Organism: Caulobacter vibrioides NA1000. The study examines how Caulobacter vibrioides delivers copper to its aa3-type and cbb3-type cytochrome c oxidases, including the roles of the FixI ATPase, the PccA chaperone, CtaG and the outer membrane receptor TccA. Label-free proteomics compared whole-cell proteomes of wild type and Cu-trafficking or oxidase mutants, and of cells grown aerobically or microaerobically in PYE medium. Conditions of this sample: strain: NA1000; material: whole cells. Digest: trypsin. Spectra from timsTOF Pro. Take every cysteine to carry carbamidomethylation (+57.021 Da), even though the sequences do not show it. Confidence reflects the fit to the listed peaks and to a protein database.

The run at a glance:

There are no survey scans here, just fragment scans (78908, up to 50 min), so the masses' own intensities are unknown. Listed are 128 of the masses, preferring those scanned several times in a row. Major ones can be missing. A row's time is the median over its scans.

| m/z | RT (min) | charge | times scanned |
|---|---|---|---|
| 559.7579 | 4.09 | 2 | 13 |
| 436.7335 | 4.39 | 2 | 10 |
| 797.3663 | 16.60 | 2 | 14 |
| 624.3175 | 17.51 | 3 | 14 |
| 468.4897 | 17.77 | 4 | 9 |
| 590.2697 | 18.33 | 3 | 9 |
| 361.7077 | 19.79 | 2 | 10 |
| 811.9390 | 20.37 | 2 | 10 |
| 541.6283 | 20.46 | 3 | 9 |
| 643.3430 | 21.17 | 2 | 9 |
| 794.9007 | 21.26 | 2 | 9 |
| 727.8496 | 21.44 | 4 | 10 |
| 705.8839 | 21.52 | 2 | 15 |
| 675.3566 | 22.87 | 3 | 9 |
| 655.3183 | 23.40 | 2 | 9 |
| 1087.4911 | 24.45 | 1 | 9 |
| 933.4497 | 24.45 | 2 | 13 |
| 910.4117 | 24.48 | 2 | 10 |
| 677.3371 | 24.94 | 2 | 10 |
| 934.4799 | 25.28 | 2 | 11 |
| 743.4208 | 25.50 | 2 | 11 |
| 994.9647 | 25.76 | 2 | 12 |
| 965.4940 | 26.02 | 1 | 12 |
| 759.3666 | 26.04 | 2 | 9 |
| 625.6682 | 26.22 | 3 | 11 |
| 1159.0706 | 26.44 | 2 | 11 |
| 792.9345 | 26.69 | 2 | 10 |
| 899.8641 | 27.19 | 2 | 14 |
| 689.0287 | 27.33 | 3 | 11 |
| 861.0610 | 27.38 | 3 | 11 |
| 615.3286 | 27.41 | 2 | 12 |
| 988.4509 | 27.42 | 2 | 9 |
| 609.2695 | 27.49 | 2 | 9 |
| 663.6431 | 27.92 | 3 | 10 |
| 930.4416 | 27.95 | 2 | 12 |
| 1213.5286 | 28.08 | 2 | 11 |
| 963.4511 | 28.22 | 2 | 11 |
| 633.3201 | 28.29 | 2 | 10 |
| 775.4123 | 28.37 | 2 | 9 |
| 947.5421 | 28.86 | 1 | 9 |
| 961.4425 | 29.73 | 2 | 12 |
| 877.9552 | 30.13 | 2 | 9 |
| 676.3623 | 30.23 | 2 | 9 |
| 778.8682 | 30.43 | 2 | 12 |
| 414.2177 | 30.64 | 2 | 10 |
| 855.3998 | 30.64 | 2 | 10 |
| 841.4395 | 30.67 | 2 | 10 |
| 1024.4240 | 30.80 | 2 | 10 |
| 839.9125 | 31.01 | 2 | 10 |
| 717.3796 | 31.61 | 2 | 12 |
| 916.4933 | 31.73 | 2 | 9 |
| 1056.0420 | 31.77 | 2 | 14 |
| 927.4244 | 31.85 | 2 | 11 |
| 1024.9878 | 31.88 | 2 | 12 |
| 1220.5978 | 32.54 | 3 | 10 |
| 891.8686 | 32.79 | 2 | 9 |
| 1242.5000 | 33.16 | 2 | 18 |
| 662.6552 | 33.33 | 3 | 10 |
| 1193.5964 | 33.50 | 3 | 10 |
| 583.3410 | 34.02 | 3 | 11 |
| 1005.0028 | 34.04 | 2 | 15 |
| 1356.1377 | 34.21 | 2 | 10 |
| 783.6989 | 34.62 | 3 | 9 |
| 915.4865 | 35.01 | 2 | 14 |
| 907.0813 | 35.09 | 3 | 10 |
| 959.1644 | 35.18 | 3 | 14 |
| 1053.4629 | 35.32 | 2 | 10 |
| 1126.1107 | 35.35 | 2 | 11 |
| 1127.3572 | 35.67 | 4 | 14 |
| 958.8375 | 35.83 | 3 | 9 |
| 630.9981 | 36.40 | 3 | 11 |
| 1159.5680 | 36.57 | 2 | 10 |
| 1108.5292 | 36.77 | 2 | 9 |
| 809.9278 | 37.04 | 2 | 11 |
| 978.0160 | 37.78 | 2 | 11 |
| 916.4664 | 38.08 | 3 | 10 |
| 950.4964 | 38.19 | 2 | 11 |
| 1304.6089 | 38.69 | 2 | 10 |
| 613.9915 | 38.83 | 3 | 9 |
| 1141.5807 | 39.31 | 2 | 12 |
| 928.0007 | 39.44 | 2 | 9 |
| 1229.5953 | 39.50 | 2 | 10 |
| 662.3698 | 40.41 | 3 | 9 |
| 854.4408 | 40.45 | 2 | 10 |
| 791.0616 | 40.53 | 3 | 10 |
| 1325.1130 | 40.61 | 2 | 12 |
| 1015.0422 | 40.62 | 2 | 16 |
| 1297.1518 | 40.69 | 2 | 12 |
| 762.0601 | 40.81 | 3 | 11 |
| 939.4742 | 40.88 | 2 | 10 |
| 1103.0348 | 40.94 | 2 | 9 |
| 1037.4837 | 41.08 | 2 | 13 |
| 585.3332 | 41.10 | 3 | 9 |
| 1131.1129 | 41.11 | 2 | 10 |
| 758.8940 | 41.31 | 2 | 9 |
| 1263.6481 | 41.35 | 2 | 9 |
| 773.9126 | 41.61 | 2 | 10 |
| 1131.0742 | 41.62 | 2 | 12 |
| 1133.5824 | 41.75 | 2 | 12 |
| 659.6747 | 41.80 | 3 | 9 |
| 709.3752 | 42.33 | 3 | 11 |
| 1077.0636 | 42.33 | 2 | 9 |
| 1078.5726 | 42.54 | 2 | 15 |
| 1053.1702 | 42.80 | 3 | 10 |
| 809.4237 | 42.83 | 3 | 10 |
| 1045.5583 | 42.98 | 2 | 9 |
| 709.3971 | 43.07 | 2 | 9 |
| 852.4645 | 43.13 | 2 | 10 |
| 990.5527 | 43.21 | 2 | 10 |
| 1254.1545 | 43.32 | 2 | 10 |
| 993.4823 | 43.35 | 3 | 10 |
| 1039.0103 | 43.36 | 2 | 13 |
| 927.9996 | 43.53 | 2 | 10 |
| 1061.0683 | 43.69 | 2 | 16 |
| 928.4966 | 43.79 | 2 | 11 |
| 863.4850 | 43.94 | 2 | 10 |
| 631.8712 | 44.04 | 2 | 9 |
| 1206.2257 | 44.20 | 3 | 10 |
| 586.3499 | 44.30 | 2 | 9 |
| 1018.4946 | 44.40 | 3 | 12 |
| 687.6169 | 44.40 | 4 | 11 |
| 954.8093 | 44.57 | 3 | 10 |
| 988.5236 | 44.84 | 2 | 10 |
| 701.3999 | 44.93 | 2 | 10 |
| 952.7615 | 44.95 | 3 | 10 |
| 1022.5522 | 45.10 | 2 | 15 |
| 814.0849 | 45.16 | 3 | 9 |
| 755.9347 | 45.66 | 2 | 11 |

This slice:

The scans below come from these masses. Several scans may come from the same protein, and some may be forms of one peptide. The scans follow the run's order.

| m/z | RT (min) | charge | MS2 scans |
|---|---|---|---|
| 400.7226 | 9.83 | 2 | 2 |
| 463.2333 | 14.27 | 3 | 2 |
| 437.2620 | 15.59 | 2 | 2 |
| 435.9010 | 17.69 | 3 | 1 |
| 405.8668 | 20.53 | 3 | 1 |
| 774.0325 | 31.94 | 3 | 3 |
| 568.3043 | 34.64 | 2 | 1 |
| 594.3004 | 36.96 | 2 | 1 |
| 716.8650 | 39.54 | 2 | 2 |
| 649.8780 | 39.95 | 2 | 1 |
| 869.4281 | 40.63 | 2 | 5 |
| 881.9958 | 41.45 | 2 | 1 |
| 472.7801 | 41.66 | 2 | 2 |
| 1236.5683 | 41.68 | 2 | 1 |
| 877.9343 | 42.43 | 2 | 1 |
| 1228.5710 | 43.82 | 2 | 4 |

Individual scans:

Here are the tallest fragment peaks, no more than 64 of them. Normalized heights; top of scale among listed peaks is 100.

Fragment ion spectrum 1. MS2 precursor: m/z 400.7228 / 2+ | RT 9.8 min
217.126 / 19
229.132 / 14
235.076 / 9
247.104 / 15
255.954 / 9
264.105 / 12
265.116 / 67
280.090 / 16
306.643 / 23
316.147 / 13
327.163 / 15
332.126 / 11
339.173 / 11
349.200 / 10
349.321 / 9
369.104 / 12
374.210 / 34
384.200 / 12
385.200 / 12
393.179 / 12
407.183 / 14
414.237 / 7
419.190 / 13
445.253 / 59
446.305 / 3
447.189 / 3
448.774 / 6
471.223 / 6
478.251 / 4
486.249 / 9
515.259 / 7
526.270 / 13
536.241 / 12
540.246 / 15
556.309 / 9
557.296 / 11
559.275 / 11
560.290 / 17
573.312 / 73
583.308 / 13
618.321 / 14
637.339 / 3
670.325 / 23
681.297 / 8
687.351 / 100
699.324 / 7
Peptide call: INQAQAR
Posterior probability: 99%
Source protein: histidine kinase (CCNA_00760, A0A0H3C5H6)
Ion assignments:
| m/z | ion |
|---|---|
| 229.132 | y2-NH3 |
| 339.173 | b3-NH3 |
| 374.210 | y3 |
| 445.253 | y4 |
| 573.312 | y5 |
| 670.325 | y6-NH3 |
| 687.351 | y6 |

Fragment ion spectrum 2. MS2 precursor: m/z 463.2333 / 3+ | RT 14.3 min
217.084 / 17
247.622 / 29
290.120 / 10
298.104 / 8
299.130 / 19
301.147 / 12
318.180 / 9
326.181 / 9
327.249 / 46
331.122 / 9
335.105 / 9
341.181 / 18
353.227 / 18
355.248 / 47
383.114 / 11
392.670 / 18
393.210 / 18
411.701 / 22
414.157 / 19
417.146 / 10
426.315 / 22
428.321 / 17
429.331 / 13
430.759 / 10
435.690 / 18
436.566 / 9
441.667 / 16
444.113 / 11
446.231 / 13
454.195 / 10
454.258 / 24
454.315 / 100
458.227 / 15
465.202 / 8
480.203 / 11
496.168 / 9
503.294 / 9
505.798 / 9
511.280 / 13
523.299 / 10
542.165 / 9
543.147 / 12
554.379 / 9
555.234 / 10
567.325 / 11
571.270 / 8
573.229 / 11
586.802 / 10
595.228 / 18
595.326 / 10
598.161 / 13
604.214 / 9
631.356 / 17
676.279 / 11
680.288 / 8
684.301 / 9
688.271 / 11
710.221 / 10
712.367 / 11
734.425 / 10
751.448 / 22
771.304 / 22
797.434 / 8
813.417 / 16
Peptide call: RVVVVM[Oxidation]DHCEK
Posterior probability: 90%
Source protein: Succinyl-CoA:3-ketoacid-coenzyme A transferase subunit B (CCNA_00207, A0A0H3C682)
Ion assignments:
| m/z | ion |
|---|---|
| 327.249 | a3 |
| 355.248 | b3 |
| 454.315 | b4 |
| 542.165 | int. DHCE |
| 555.234 | y4-H2O |
| 688.271 | y5 |
| 751.448 | b7-CH4SO |
| 771.304 | y6-CH4SO |
| 797.434 | b7-H2O |

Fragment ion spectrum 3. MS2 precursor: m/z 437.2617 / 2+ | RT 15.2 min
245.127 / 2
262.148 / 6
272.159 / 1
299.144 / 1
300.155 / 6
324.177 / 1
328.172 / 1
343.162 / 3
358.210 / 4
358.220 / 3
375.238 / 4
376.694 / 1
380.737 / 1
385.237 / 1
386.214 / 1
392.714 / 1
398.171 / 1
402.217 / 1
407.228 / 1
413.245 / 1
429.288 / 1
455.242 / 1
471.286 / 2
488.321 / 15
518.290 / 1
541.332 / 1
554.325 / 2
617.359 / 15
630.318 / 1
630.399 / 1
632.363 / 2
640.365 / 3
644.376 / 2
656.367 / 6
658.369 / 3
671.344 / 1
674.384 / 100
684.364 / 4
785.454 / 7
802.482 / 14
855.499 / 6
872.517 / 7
Peptide call: AKGELISR
Posterior probability: 99%
Source protein: UPF0434 protein CCNA_00107 (CCNA_00107, B8GXJ8)
Ion assignments:
| m/z | ion |
|---|---|
| 245.127 | y2-NH3 |
| 262.148 | y2 |
| 300.155 | int. GEL |
| 358.210 | y3-NH3 |
| 375.238 | y3 |
| 471.286 | y4-NH3 |
| 488.321 | y4 |
| 617.359 | y5 |
| 656.367 | y6-H2O |
| 674.384 | y6 |
| 785.454 | y7-NH3 |
| 802.482 | y7 |

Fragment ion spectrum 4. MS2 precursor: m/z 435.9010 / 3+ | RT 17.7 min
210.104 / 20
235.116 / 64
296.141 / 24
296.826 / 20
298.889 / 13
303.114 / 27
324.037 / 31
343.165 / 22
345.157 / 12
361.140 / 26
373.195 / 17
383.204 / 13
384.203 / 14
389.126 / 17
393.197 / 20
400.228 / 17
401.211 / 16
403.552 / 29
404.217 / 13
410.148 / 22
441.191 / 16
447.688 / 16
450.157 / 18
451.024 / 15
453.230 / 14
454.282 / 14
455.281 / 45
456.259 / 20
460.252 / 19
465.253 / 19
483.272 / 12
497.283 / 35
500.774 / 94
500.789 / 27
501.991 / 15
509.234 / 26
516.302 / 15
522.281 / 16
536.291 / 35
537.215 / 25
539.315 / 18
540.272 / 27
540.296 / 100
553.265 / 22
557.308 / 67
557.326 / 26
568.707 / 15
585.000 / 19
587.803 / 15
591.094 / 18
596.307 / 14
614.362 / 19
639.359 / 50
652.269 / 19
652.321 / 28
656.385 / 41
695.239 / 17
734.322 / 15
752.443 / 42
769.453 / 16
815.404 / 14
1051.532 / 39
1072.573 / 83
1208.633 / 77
Peptide call: PHAACLVPERR
Posterior probability: 99%
Source protein: Pyridoxine 5'-phosphate synthase (pdxJ, B8H623)
Ion assignments:
| m/z | ion |
|---|---|
| 235.116 | b2 |
| 303.114 | int. AAC |
| 345.157 | int. ACL |
| 383.204 | int. PER |
| 403.552 | y10^3+ |
| 465.253 | y7^2+ |
| 500.774 | y8^2+ |
| 536.291 | y9^2+ |
| 537.215 | b5 |
| 539.315 | y4-H2O |
| 540.296 | y4-NH3 |
| 557.308 | y4 |
| 596.307 | y10-NH3^2+ |
| 639.359 | y5-NH3 |
| 656.385 | y5 |
| 752.443 | y6-NH3 |
| 769.453 | y6 |
| 1208.633 | y10 |

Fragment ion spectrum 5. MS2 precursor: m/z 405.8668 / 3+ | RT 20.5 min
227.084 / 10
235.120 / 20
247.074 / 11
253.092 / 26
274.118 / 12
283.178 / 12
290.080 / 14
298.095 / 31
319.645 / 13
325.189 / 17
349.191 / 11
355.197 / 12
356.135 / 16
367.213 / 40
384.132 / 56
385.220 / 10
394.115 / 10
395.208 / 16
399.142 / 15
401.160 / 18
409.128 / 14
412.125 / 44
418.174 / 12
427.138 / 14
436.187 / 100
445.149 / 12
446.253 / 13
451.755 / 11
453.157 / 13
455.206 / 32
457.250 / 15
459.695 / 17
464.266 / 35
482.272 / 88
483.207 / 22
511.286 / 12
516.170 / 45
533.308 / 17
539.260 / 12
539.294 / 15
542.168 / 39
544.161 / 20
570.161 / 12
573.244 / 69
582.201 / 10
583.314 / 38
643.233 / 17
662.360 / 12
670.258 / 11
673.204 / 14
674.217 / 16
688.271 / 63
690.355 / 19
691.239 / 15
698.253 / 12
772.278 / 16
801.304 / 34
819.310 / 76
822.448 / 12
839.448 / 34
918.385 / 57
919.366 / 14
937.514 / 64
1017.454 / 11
Peptide call: VVVVMDHCEK
Posterior probability: 99%
Source protein: Succinyl-CoA:3-ketoacid-coenzyme A transferase subunit B (CCNA_00207, A0A0H3C682)
Ion assignments:
| m/z | ion |
|---|---|
| 384.132 | int. MDH |
| 401.160 | y6-H2O^2+ |
| 409.128 | int. HCE-H2O |
| 418.174 | y3-H2O |
| 427.138 | int. HCE |
| 436.187 | y3 |
| 459.695 | y7^2+ |
| 483.207 | int. VMDH |
| 542.168 | int. DHCE |
| 573.244 | y4 |
| 670.258 | y5-H2O |
| 688.271 | y5 |
| 801.304 | y6-H2O |
| 819.310 | y6 |
| 918.385 | y7 |
| 1017.454 | y8 |

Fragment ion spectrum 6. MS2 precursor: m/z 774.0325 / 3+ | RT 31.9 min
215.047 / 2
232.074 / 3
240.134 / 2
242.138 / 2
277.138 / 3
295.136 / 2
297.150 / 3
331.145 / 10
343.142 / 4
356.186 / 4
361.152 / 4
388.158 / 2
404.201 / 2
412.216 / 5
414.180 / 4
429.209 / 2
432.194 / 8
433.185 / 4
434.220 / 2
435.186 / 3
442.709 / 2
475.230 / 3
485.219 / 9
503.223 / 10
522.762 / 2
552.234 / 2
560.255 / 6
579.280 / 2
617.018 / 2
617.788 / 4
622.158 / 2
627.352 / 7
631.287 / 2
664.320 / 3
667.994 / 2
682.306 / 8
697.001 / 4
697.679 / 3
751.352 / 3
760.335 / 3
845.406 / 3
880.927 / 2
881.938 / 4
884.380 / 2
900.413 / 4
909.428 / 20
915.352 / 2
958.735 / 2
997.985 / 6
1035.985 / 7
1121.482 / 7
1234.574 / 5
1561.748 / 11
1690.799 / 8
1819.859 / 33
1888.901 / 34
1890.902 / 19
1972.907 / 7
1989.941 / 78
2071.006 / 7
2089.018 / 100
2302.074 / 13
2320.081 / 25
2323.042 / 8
Peptide call: ACVTAGAQVVELHTGAYCDAAR
Posterior probability: 99%
Source protein: Pyridoxine 5'-phosphate synthase (pdxJ, B8H623)
Ion assignments:
| m/z | ion |
|---|---|
| 232.074 | b2 |
| 331.145 | b3 |
| 343.142 | int. CVT-H2O |
| 361.152 | int. CVT |
| 414.180 | b4-H2O |
| 432.194 | b4 |
| 433.185 | y8-H2O^2+ |
| 485.219 | b5-H2O |
| 503.223 | b5 |
| 552.234 | y10-H2O^2+ |
| 560.255 | b6 |
| 617.788 | y11^2+ |
| 631.287 | b7 |
| 682.306 | y12^2+ |
| 845.406 | y15^2+ |
| 880.927 | y16^2+ |
| 900.413 | y17-H2O^2+ |
| 909.428 | y17^2+ |
| 1035.985 | y20-H2O^2+ |
| 1121.482 | y10 |
| 1234.574 | y11 |
| 1561.748 | y14 |
| 1888.901 | b18 |
| 1972.907 | y19-NH3 |
| 1989.941 | y19 |
| 2071.006 | y20-H2O |
| 2089.018 | y20 |
| 2320.081 | parent |

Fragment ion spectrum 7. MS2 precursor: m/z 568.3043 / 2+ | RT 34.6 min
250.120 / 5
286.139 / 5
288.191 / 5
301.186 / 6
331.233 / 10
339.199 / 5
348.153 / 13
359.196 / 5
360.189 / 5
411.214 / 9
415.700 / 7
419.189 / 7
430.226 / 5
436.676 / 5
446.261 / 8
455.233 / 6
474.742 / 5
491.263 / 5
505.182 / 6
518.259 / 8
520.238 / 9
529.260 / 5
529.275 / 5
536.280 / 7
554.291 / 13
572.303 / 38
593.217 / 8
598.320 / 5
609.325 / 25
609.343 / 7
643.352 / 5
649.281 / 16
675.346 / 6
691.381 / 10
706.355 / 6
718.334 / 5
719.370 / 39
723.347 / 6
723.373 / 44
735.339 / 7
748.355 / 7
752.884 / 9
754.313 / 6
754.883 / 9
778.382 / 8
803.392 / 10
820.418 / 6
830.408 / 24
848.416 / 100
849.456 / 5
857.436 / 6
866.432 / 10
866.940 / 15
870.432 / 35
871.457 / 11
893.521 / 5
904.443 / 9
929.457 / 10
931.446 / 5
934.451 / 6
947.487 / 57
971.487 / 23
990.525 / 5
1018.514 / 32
Peptide call: AKTEAAFEVAV
Posterior probability: 99%
Source protein: Succinyl-CoA:3-ketoacid-coenzyme A transferase subunit B (CCNA_00207, A0A0H3C682)
Ion assignments:
| m/z | ion |
|---|---|
| 288.191 | y3 |
| 301.186 | b3 |
| 348.153 | int. AFE |
| 360.189 | b7^2+ |
| 415.700 | b8-H2O^2+ |
| 419.189 | int. EAAF |
| 430.226 | b4 |
| 554.291 | b6-H2O |
| 572.303 | b6 |
| 691.381 | a7 |
| 719.370 | b7 |
| 820.418 | a8 |
| 830.408 | b8-H2O |
| 848.416 | b8 |
| 929.457 | b9-H2O |
| 947.487 | b9 |
| 990.525 | a10 |
| 1018.514 | b10 |
Probable second peptide in the scan: YTFNYDALK (2+, m/z 567.78): y3 331.233, y4 446.261, y5 609.325, y7 870.432, y8 971.487

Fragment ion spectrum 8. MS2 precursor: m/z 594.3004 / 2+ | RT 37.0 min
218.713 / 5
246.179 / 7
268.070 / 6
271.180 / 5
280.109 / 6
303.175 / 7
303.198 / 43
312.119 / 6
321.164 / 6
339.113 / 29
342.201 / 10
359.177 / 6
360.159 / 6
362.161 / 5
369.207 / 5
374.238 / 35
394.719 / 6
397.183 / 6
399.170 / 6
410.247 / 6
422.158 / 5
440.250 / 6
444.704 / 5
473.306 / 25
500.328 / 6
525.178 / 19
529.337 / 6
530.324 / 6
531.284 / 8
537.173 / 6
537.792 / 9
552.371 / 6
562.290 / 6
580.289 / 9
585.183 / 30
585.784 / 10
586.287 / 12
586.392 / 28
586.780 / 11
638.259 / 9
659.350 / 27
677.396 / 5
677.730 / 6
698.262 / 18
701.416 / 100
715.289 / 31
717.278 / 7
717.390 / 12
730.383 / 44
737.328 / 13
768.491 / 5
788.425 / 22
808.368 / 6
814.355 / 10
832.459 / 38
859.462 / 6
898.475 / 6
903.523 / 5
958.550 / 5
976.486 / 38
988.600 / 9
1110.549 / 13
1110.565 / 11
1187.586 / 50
Peptide call: none found

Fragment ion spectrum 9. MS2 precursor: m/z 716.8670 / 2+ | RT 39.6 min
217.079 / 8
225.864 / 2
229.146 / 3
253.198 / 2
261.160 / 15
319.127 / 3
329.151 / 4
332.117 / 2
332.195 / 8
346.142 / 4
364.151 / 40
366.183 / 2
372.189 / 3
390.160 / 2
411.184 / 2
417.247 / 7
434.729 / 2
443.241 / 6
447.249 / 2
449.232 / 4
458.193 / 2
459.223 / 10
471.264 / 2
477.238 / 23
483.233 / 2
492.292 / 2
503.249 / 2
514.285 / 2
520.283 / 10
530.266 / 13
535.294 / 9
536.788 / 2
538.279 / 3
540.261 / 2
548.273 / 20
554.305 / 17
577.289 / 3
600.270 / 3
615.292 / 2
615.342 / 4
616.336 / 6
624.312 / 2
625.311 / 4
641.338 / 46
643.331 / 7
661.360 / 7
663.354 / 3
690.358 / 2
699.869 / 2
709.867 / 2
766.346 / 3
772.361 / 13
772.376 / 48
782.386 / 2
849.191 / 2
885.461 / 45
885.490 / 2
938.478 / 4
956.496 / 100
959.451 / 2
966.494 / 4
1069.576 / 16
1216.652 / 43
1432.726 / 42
Peptide call: SEFLALMSHELR
Posterior probability: 99%
Source protein: histidine kinase (CCNA_00760, A0A0H3C5H6)
Ion assignments:
| m/z | ion |
|---|---|
| 217.079 | b2 |
| 261.160 | int. FL |
| 332.195 | int. FLA |
| 346.142 | b3-H2O |
| 364.151 | b3 |
| 417.247 | y3 |
| 434.729 | y7-NH3^2+ |
| 443.241 | y7^2+ |
| 459.223 | b4-H2O |
| 477.238 | b4 |
| 530.266 | b5-H2O |
| 535.294 | y9^2+ |
| 548.273 | b5 |
| 554.305 | y4 |
| 624.312 | y5-NH3 |
| 641.338 | y5 |
| 661.360 | b6 |
| 772.376 | y6 |
| 885.461 | y7 |
| 938.478 | y8-H2O |
| 956.496 | y8 |
| 1069.576 | y9 |
| 1216.652 | y10 |
| 1432.726 | parent |

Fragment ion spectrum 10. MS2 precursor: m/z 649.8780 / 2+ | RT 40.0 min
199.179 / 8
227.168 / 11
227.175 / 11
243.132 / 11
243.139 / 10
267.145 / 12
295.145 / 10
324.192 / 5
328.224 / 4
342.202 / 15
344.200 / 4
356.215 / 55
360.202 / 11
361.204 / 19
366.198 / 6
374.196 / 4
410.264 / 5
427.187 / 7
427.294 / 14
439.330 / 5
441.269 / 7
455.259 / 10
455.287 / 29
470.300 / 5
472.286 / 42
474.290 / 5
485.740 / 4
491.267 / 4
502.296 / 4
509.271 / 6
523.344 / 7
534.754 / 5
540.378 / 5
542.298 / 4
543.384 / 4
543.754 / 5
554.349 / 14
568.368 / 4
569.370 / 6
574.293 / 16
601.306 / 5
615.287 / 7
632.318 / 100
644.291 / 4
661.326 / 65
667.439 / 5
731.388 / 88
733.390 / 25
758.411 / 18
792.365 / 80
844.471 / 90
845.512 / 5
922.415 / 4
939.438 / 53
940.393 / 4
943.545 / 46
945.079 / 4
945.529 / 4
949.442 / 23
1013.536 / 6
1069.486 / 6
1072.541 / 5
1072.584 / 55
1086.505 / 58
Peptide call: LLEVLVCPVTR
Posterior probability: 99%
Source protein: UPF0434 protein CCNA_00107 (CCNA_00107, B8GXJ8)
Ion assignments:
| m/z | ion |
|---|---|
| 199.179 | a2 |
| 227.175 | b2 |
| 243.132 | int. LE |
| 324.192 | int. LEV-H2O |
| 328.224 | a3 |
| 342.202 | int. LEV |
| 356.215 | b3 |
| 366.198 | y6^2+ |
| 427.294 | a4 |
| 441.269 | int. EVLV |
| 455.259 | y4-NH3 |
| 455.287 | b4 |
| 472.286 | y4 |
| 540.378 | a5 |
| 568.368 | b5 |
| 615.287 | y5-NH3 |
| 632.318 | y5 |
| 667.439 | b6 |
| 731.388 | y6 |
| 844.471 | y7 |
| 943.545 | y8 |
| 1072.584 | y9 |
Probable second peptide in the scan: TIFFMSVDNAR (2+, m/z 650.82): y3 360.202, y5 574.293, y6 661.326, y7 792.365, y8 939.438, y9 1086.505

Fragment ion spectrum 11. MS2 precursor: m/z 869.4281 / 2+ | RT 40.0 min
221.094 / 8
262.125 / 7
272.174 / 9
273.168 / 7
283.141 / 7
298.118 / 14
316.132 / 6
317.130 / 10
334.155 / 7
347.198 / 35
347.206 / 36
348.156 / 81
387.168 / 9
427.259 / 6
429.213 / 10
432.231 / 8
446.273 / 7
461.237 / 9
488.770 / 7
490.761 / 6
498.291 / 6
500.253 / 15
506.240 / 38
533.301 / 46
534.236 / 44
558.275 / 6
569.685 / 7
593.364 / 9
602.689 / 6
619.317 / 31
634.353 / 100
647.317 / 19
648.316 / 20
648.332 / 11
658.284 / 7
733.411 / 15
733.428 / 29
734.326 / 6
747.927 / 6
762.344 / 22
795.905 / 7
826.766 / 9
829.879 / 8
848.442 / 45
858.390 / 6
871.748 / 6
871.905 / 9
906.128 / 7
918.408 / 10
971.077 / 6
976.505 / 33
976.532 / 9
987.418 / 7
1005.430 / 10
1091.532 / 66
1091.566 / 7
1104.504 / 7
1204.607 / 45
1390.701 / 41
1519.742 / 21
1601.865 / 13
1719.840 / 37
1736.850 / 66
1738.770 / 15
Peptide call: FAEWLDQDVTSVTAR
Posterior probability: 99%
Source protein: histidine kinase (CCNA_00760, A0A0H3C5H6)
Ion assignments:
| m/z | ion |
|---|---|
| 298.118 | int. EW-H2O |
| 316.132 | int. EW |
| 347.206 | y3 |
| 348.156 | b3 |
| 387.168 | int. AEW |
| 429.213 | int. EWL |
| 446.273 | y4 |
| 500.253 | int. AEWL |
| 506.240 | a4 |
| 533.301 | y5 |
| 534.236 | b4 |
| 634.353 | y6 |
| 647.317 | b5 |
| 733.428 | y7 |
| 762.344 | b6 |
| 795.905 | y14^2+ |
| 848.442 | y8 |
| 976.505 | y9 |
| 987.418 | b8-H2O |
| 1005.430 | b8 |
| 1091.532 | y10 |
| 1104.504 | b9 |
| 1204.607 | y11 |
| 1390.701 | y12 |
| 1519.742 | y13 |

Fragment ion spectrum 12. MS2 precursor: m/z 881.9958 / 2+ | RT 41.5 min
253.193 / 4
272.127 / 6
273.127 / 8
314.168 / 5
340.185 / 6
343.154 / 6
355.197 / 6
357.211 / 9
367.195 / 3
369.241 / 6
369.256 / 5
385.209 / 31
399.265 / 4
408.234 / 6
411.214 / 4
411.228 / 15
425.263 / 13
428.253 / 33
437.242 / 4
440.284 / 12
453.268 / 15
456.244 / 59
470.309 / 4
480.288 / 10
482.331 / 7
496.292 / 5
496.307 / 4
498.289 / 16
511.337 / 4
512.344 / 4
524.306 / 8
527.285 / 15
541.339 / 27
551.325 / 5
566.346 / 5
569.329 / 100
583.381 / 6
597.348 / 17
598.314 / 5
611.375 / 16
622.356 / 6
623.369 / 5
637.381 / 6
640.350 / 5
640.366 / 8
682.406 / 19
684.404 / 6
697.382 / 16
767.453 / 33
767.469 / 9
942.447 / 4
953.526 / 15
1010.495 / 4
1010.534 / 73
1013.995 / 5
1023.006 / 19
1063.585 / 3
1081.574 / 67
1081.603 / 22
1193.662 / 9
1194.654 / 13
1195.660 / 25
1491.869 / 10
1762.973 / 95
Peptide call: AAELALIAGADGITAHLR
Posterior probability: 99%
Source protein: Pyridoxine 5'-phosphate synthase (pdxJ, B8H623)
Ion assignments:
| m/z | ion |
|---|---|
| 272.127 | b3 |
| 357.211 | a4 |
| 367.195 | b4-H2O |
| 385.209 | b4 |
| 408.234 | y3-NH3 |
| 425.263 | y3 |
| 428.253 | a5 |
| 456.244 | b5 |
| 496.292 | y4 |
| 551.325 | b6-H2O |
| 569.329 | b6 |
| 597.348 | y5 |
| 682.406 | b7 |
| 767.453 | y7 |
| 953.526 | y9 |
| 1010.534 | y10 |
| 1063.585 | y11-H2O |
| 1081.574 | y11 |
| 1194.654 | y12 |
| 1491.869 | y15 |
| 1762.973 | parent |

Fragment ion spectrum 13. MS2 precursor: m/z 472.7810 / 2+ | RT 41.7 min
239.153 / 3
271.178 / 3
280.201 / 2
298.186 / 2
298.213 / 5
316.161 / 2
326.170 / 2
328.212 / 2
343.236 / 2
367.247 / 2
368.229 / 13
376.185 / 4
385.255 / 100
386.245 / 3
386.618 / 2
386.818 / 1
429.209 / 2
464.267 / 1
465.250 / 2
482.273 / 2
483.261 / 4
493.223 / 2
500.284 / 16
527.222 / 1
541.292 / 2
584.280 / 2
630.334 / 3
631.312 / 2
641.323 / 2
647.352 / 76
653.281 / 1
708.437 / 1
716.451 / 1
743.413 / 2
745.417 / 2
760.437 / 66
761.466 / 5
Peptide call: ALLFDPLR
Posterior probability: 99%
Source protein: histidine kinase (CCNA_00760, A0A0H3C5H6)
Ion assignments:
| m/z | ion |
|---|---|
| 271.178 | y2-NH3 |
| 280.201 | b3-H2O |
| 298.213 | b3 |
| 326.170 | int. DPL |
| 367.247 | y3-H2O |
| 368.229 | y3-NH3 |
| 376.185 | int. LFD |
| 385.255 | y3 |
| 464.267 | parent-NH3^2+ |
| 482.273 | y4-H2O |
| 483.261 | y4-NH3 |
| 500.284 | y4 |
| 647.352 | y5 |
| 743.413 | y6-NH3 |
| 760.437 | y6 |

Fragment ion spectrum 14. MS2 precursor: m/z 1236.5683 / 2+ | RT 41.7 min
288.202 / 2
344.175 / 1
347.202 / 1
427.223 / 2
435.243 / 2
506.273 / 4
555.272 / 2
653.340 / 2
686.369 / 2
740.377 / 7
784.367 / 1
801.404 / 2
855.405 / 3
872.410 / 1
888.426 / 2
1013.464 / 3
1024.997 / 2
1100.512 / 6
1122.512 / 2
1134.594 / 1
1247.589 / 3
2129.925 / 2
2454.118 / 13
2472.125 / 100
Peptide call: QTITELDSSSYFSSADSFAM[Oxidation]IR
Posterior probability: 99%
Source protein: Succinyl-CoA:3-ketoacid-coenzyme A transferase subunit B (CCNA_00207, A0A0H3C682)
Ion assignments:
| m/z | ion |
|---|---|
| 288.202 | y2 |
| 427.223 | b4-NH3 |
| 435.243 | y3 |
| 506.273 | y4 |
| 555.272 | b5-H2O |
| 653.340 | y5 |
| 686.369 | b6 |
| 740.377 | y6 |
| 784.367 | b7-NH3 |
| 801.404 | b7 |
| 855.405 | y7 |
| 888.426 | b8 |
| 1013.464 | y9 |
| 1100.512 | y10 |
| 1247.589 | y11 |
| 2129.925 | y19 |
| 2472.125 | parent |

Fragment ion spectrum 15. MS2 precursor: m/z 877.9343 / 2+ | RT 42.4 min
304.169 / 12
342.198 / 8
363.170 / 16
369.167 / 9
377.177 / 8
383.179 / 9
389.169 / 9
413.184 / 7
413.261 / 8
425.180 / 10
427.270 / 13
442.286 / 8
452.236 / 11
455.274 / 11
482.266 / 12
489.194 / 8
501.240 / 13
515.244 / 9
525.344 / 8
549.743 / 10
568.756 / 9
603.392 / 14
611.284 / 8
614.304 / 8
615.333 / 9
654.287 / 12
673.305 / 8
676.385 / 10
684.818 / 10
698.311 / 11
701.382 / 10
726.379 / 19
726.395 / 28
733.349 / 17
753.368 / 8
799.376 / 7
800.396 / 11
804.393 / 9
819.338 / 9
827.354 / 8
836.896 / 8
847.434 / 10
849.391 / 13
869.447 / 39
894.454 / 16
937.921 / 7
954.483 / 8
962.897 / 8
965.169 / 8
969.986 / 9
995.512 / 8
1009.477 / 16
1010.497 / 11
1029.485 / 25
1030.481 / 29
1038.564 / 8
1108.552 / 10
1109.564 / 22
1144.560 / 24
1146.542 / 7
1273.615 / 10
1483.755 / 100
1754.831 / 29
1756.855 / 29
Peptide call: DGVPIMLPEEARELEG
Posterior probability: 60%
Lower-ranked matches: another sequence or form (40%)
Source protein: UPF0434 protein CCNA_00107 (CCNA_00107, B8GXJ8), if the peptide is right
Ion assignments:
| m/z | ion |
|---|---|
| 482.266 | b5 |
| 515.244 | y9^2+ |
| 726.379 | b7 |
| 1029.485 | y9 |
| 1030.481 | y9 isotope |
| 1273.615 | y11 |
| 1483.755 | y13 |
Probable second peptide in the scan: EAQNSAAM[Oxidation]LTTFNEVDMSAVM[Oxidation]ALR (3+, m/z 878.07): y6 676.385, b8 819.338, y8 894.454, y9 1009.477, y10 1108.552

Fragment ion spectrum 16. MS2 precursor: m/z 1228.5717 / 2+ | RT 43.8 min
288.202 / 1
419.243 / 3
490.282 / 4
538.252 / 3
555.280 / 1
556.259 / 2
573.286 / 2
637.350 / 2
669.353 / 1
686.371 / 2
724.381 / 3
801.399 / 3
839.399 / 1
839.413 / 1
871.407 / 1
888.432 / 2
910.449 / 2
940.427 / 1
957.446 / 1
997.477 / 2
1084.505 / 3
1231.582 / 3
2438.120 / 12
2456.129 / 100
Against scan 14, this peptide measures about 15.99 Da lighter. Recurring here: scan 14's b6, b7, b8 and y2. Shifted by that mass: scan 14's y3 to 419.243, y4 to 490.282, y5 to 637.350, y6 to 724.381, y7 to 839.413.
Peptide call: QTITELDSSSYFSSADSFAMIR
Posterior probability: 99%
Source protein: Succinyl-CoA:3-ketoacid-coenzyme A transferase subunit B (CCNA_00207, A0A0H3C682)
Ion assignments:
| m/z | ion |
|---|---|
| 288.202 | y2 |
| 419.243 | y3 |
| 490.282 | y4 |
| 555.280 | b5-H2O |
| 556.259 | b5-NH3 |
| 573.286 | b5 |
| 637.350 | y5 |
| 669.353 | b6-NH3 |
| 686.371 | b6 |
| 724.381 | y6 |
| 801.399 | b7 |
| 839.413 | y7 |
| 871.407 | b8-NH3 |
| 888.432 | b8 |
| 910.449 | y8 |
| 957.446 | b9-H2O |
| 997.477 | y9 |
| 1084.505 | y10 |
| 1231.582 | y11 |
| 2456.129 | parent |

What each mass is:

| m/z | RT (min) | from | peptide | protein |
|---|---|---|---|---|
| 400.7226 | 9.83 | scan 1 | INQAQAR | histidine kinase (A0A0H3C5H6) |
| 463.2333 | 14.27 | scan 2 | RVVVVM[Oxidation]DHCEK | Succinyl-CoA:3-ketoacid-coenzyme A transferase subunit B (A0A0H3C682) |
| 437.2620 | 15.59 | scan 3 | AKGELISR | CCNA_00107 |
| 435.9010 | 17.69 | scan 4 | PHAACLVPERR | pdxJ |
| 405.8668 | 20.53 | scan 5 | VVVVMDHCEK | Succinyl-CoA:3-ketoacid-coenzyme A transferase subunit B (A0A0H3C682) |
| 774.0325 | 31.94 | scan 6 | ACVTAGAQVVELHTGAYCDAAR | pdxJ |
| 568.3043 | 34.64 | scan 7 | AKTEAAFEVAV | Succinyl-CoA:3-ketoacid-coenzyme A transferase subunit B (A0A0H3C682) |
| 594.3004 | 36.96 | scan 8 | unlabelled | - |
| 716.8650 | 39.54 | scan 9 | SEFLALMSHELR | histidine kinase (A0A0H3C5H6) |
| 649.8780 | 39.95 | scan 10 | LLEVLVCPVTR | CCNA_00107 |
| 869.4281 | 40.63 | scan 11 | FAEWLDQDVTSVTAR | histidine kinase (A0A0H3C5H6) |
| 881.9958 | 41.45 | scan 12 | AAELALIAGADGITAHLR | pdxJ |
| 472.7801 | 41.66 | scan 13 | ALLFDPLR | histidine kinase (A0A0H3C5H6) |
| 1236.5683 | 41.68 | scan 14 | QTITELDSSSYFSSADSFAM[Oxidation]IR | Succinyl-CoA:3-ketoacid-coenzyme A transferase subunit B (A0A0H3C682) |
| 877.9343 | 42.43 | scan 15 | DGVPIMLPEEARELEG (uncertain) | CCNA_00107, if the peptide is right |
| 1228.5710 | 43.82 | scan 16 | QTITELDSSSYFSSADSFAMIR | Succinyl-CoA:3-ketoacid-coenzyme A transferase subunit B (A0A0H3C682) |

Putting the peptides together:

- Scans 1, 9, 11 and 13: 4 peptides of histidine kinase (CCNA_00760, A0A0H3C5H6). These scans cover residues 4-18, 202-213, 286-292 and 309-316 of its 566 residues.
- Scans 2, 5, 7, 14 and 16: 4 peptides of Succinyl-CoA:3-ketoacid-coenzyme A transferase subunit B (CCNA_00207, A0A0H3C682). These scans cover residues 72-93, 138-148 and 203-213 of its 213 residues.
- Scans 3 and 10: 2 peptides of UPF0434 protein CCNA_00107 (CCNA_00107, B8GXJ8). These scans cover residues 15-25 and 33-40 of its 65 residues. Scan 15 may belong here too.
- Scans 4, 6 and 12: 3 peptides of Pyridoxine 5'-phosphate synthase (pdxJ, B8H623). These scans cover residues 29-46, 90-100 and 145-166 of its 254 residues.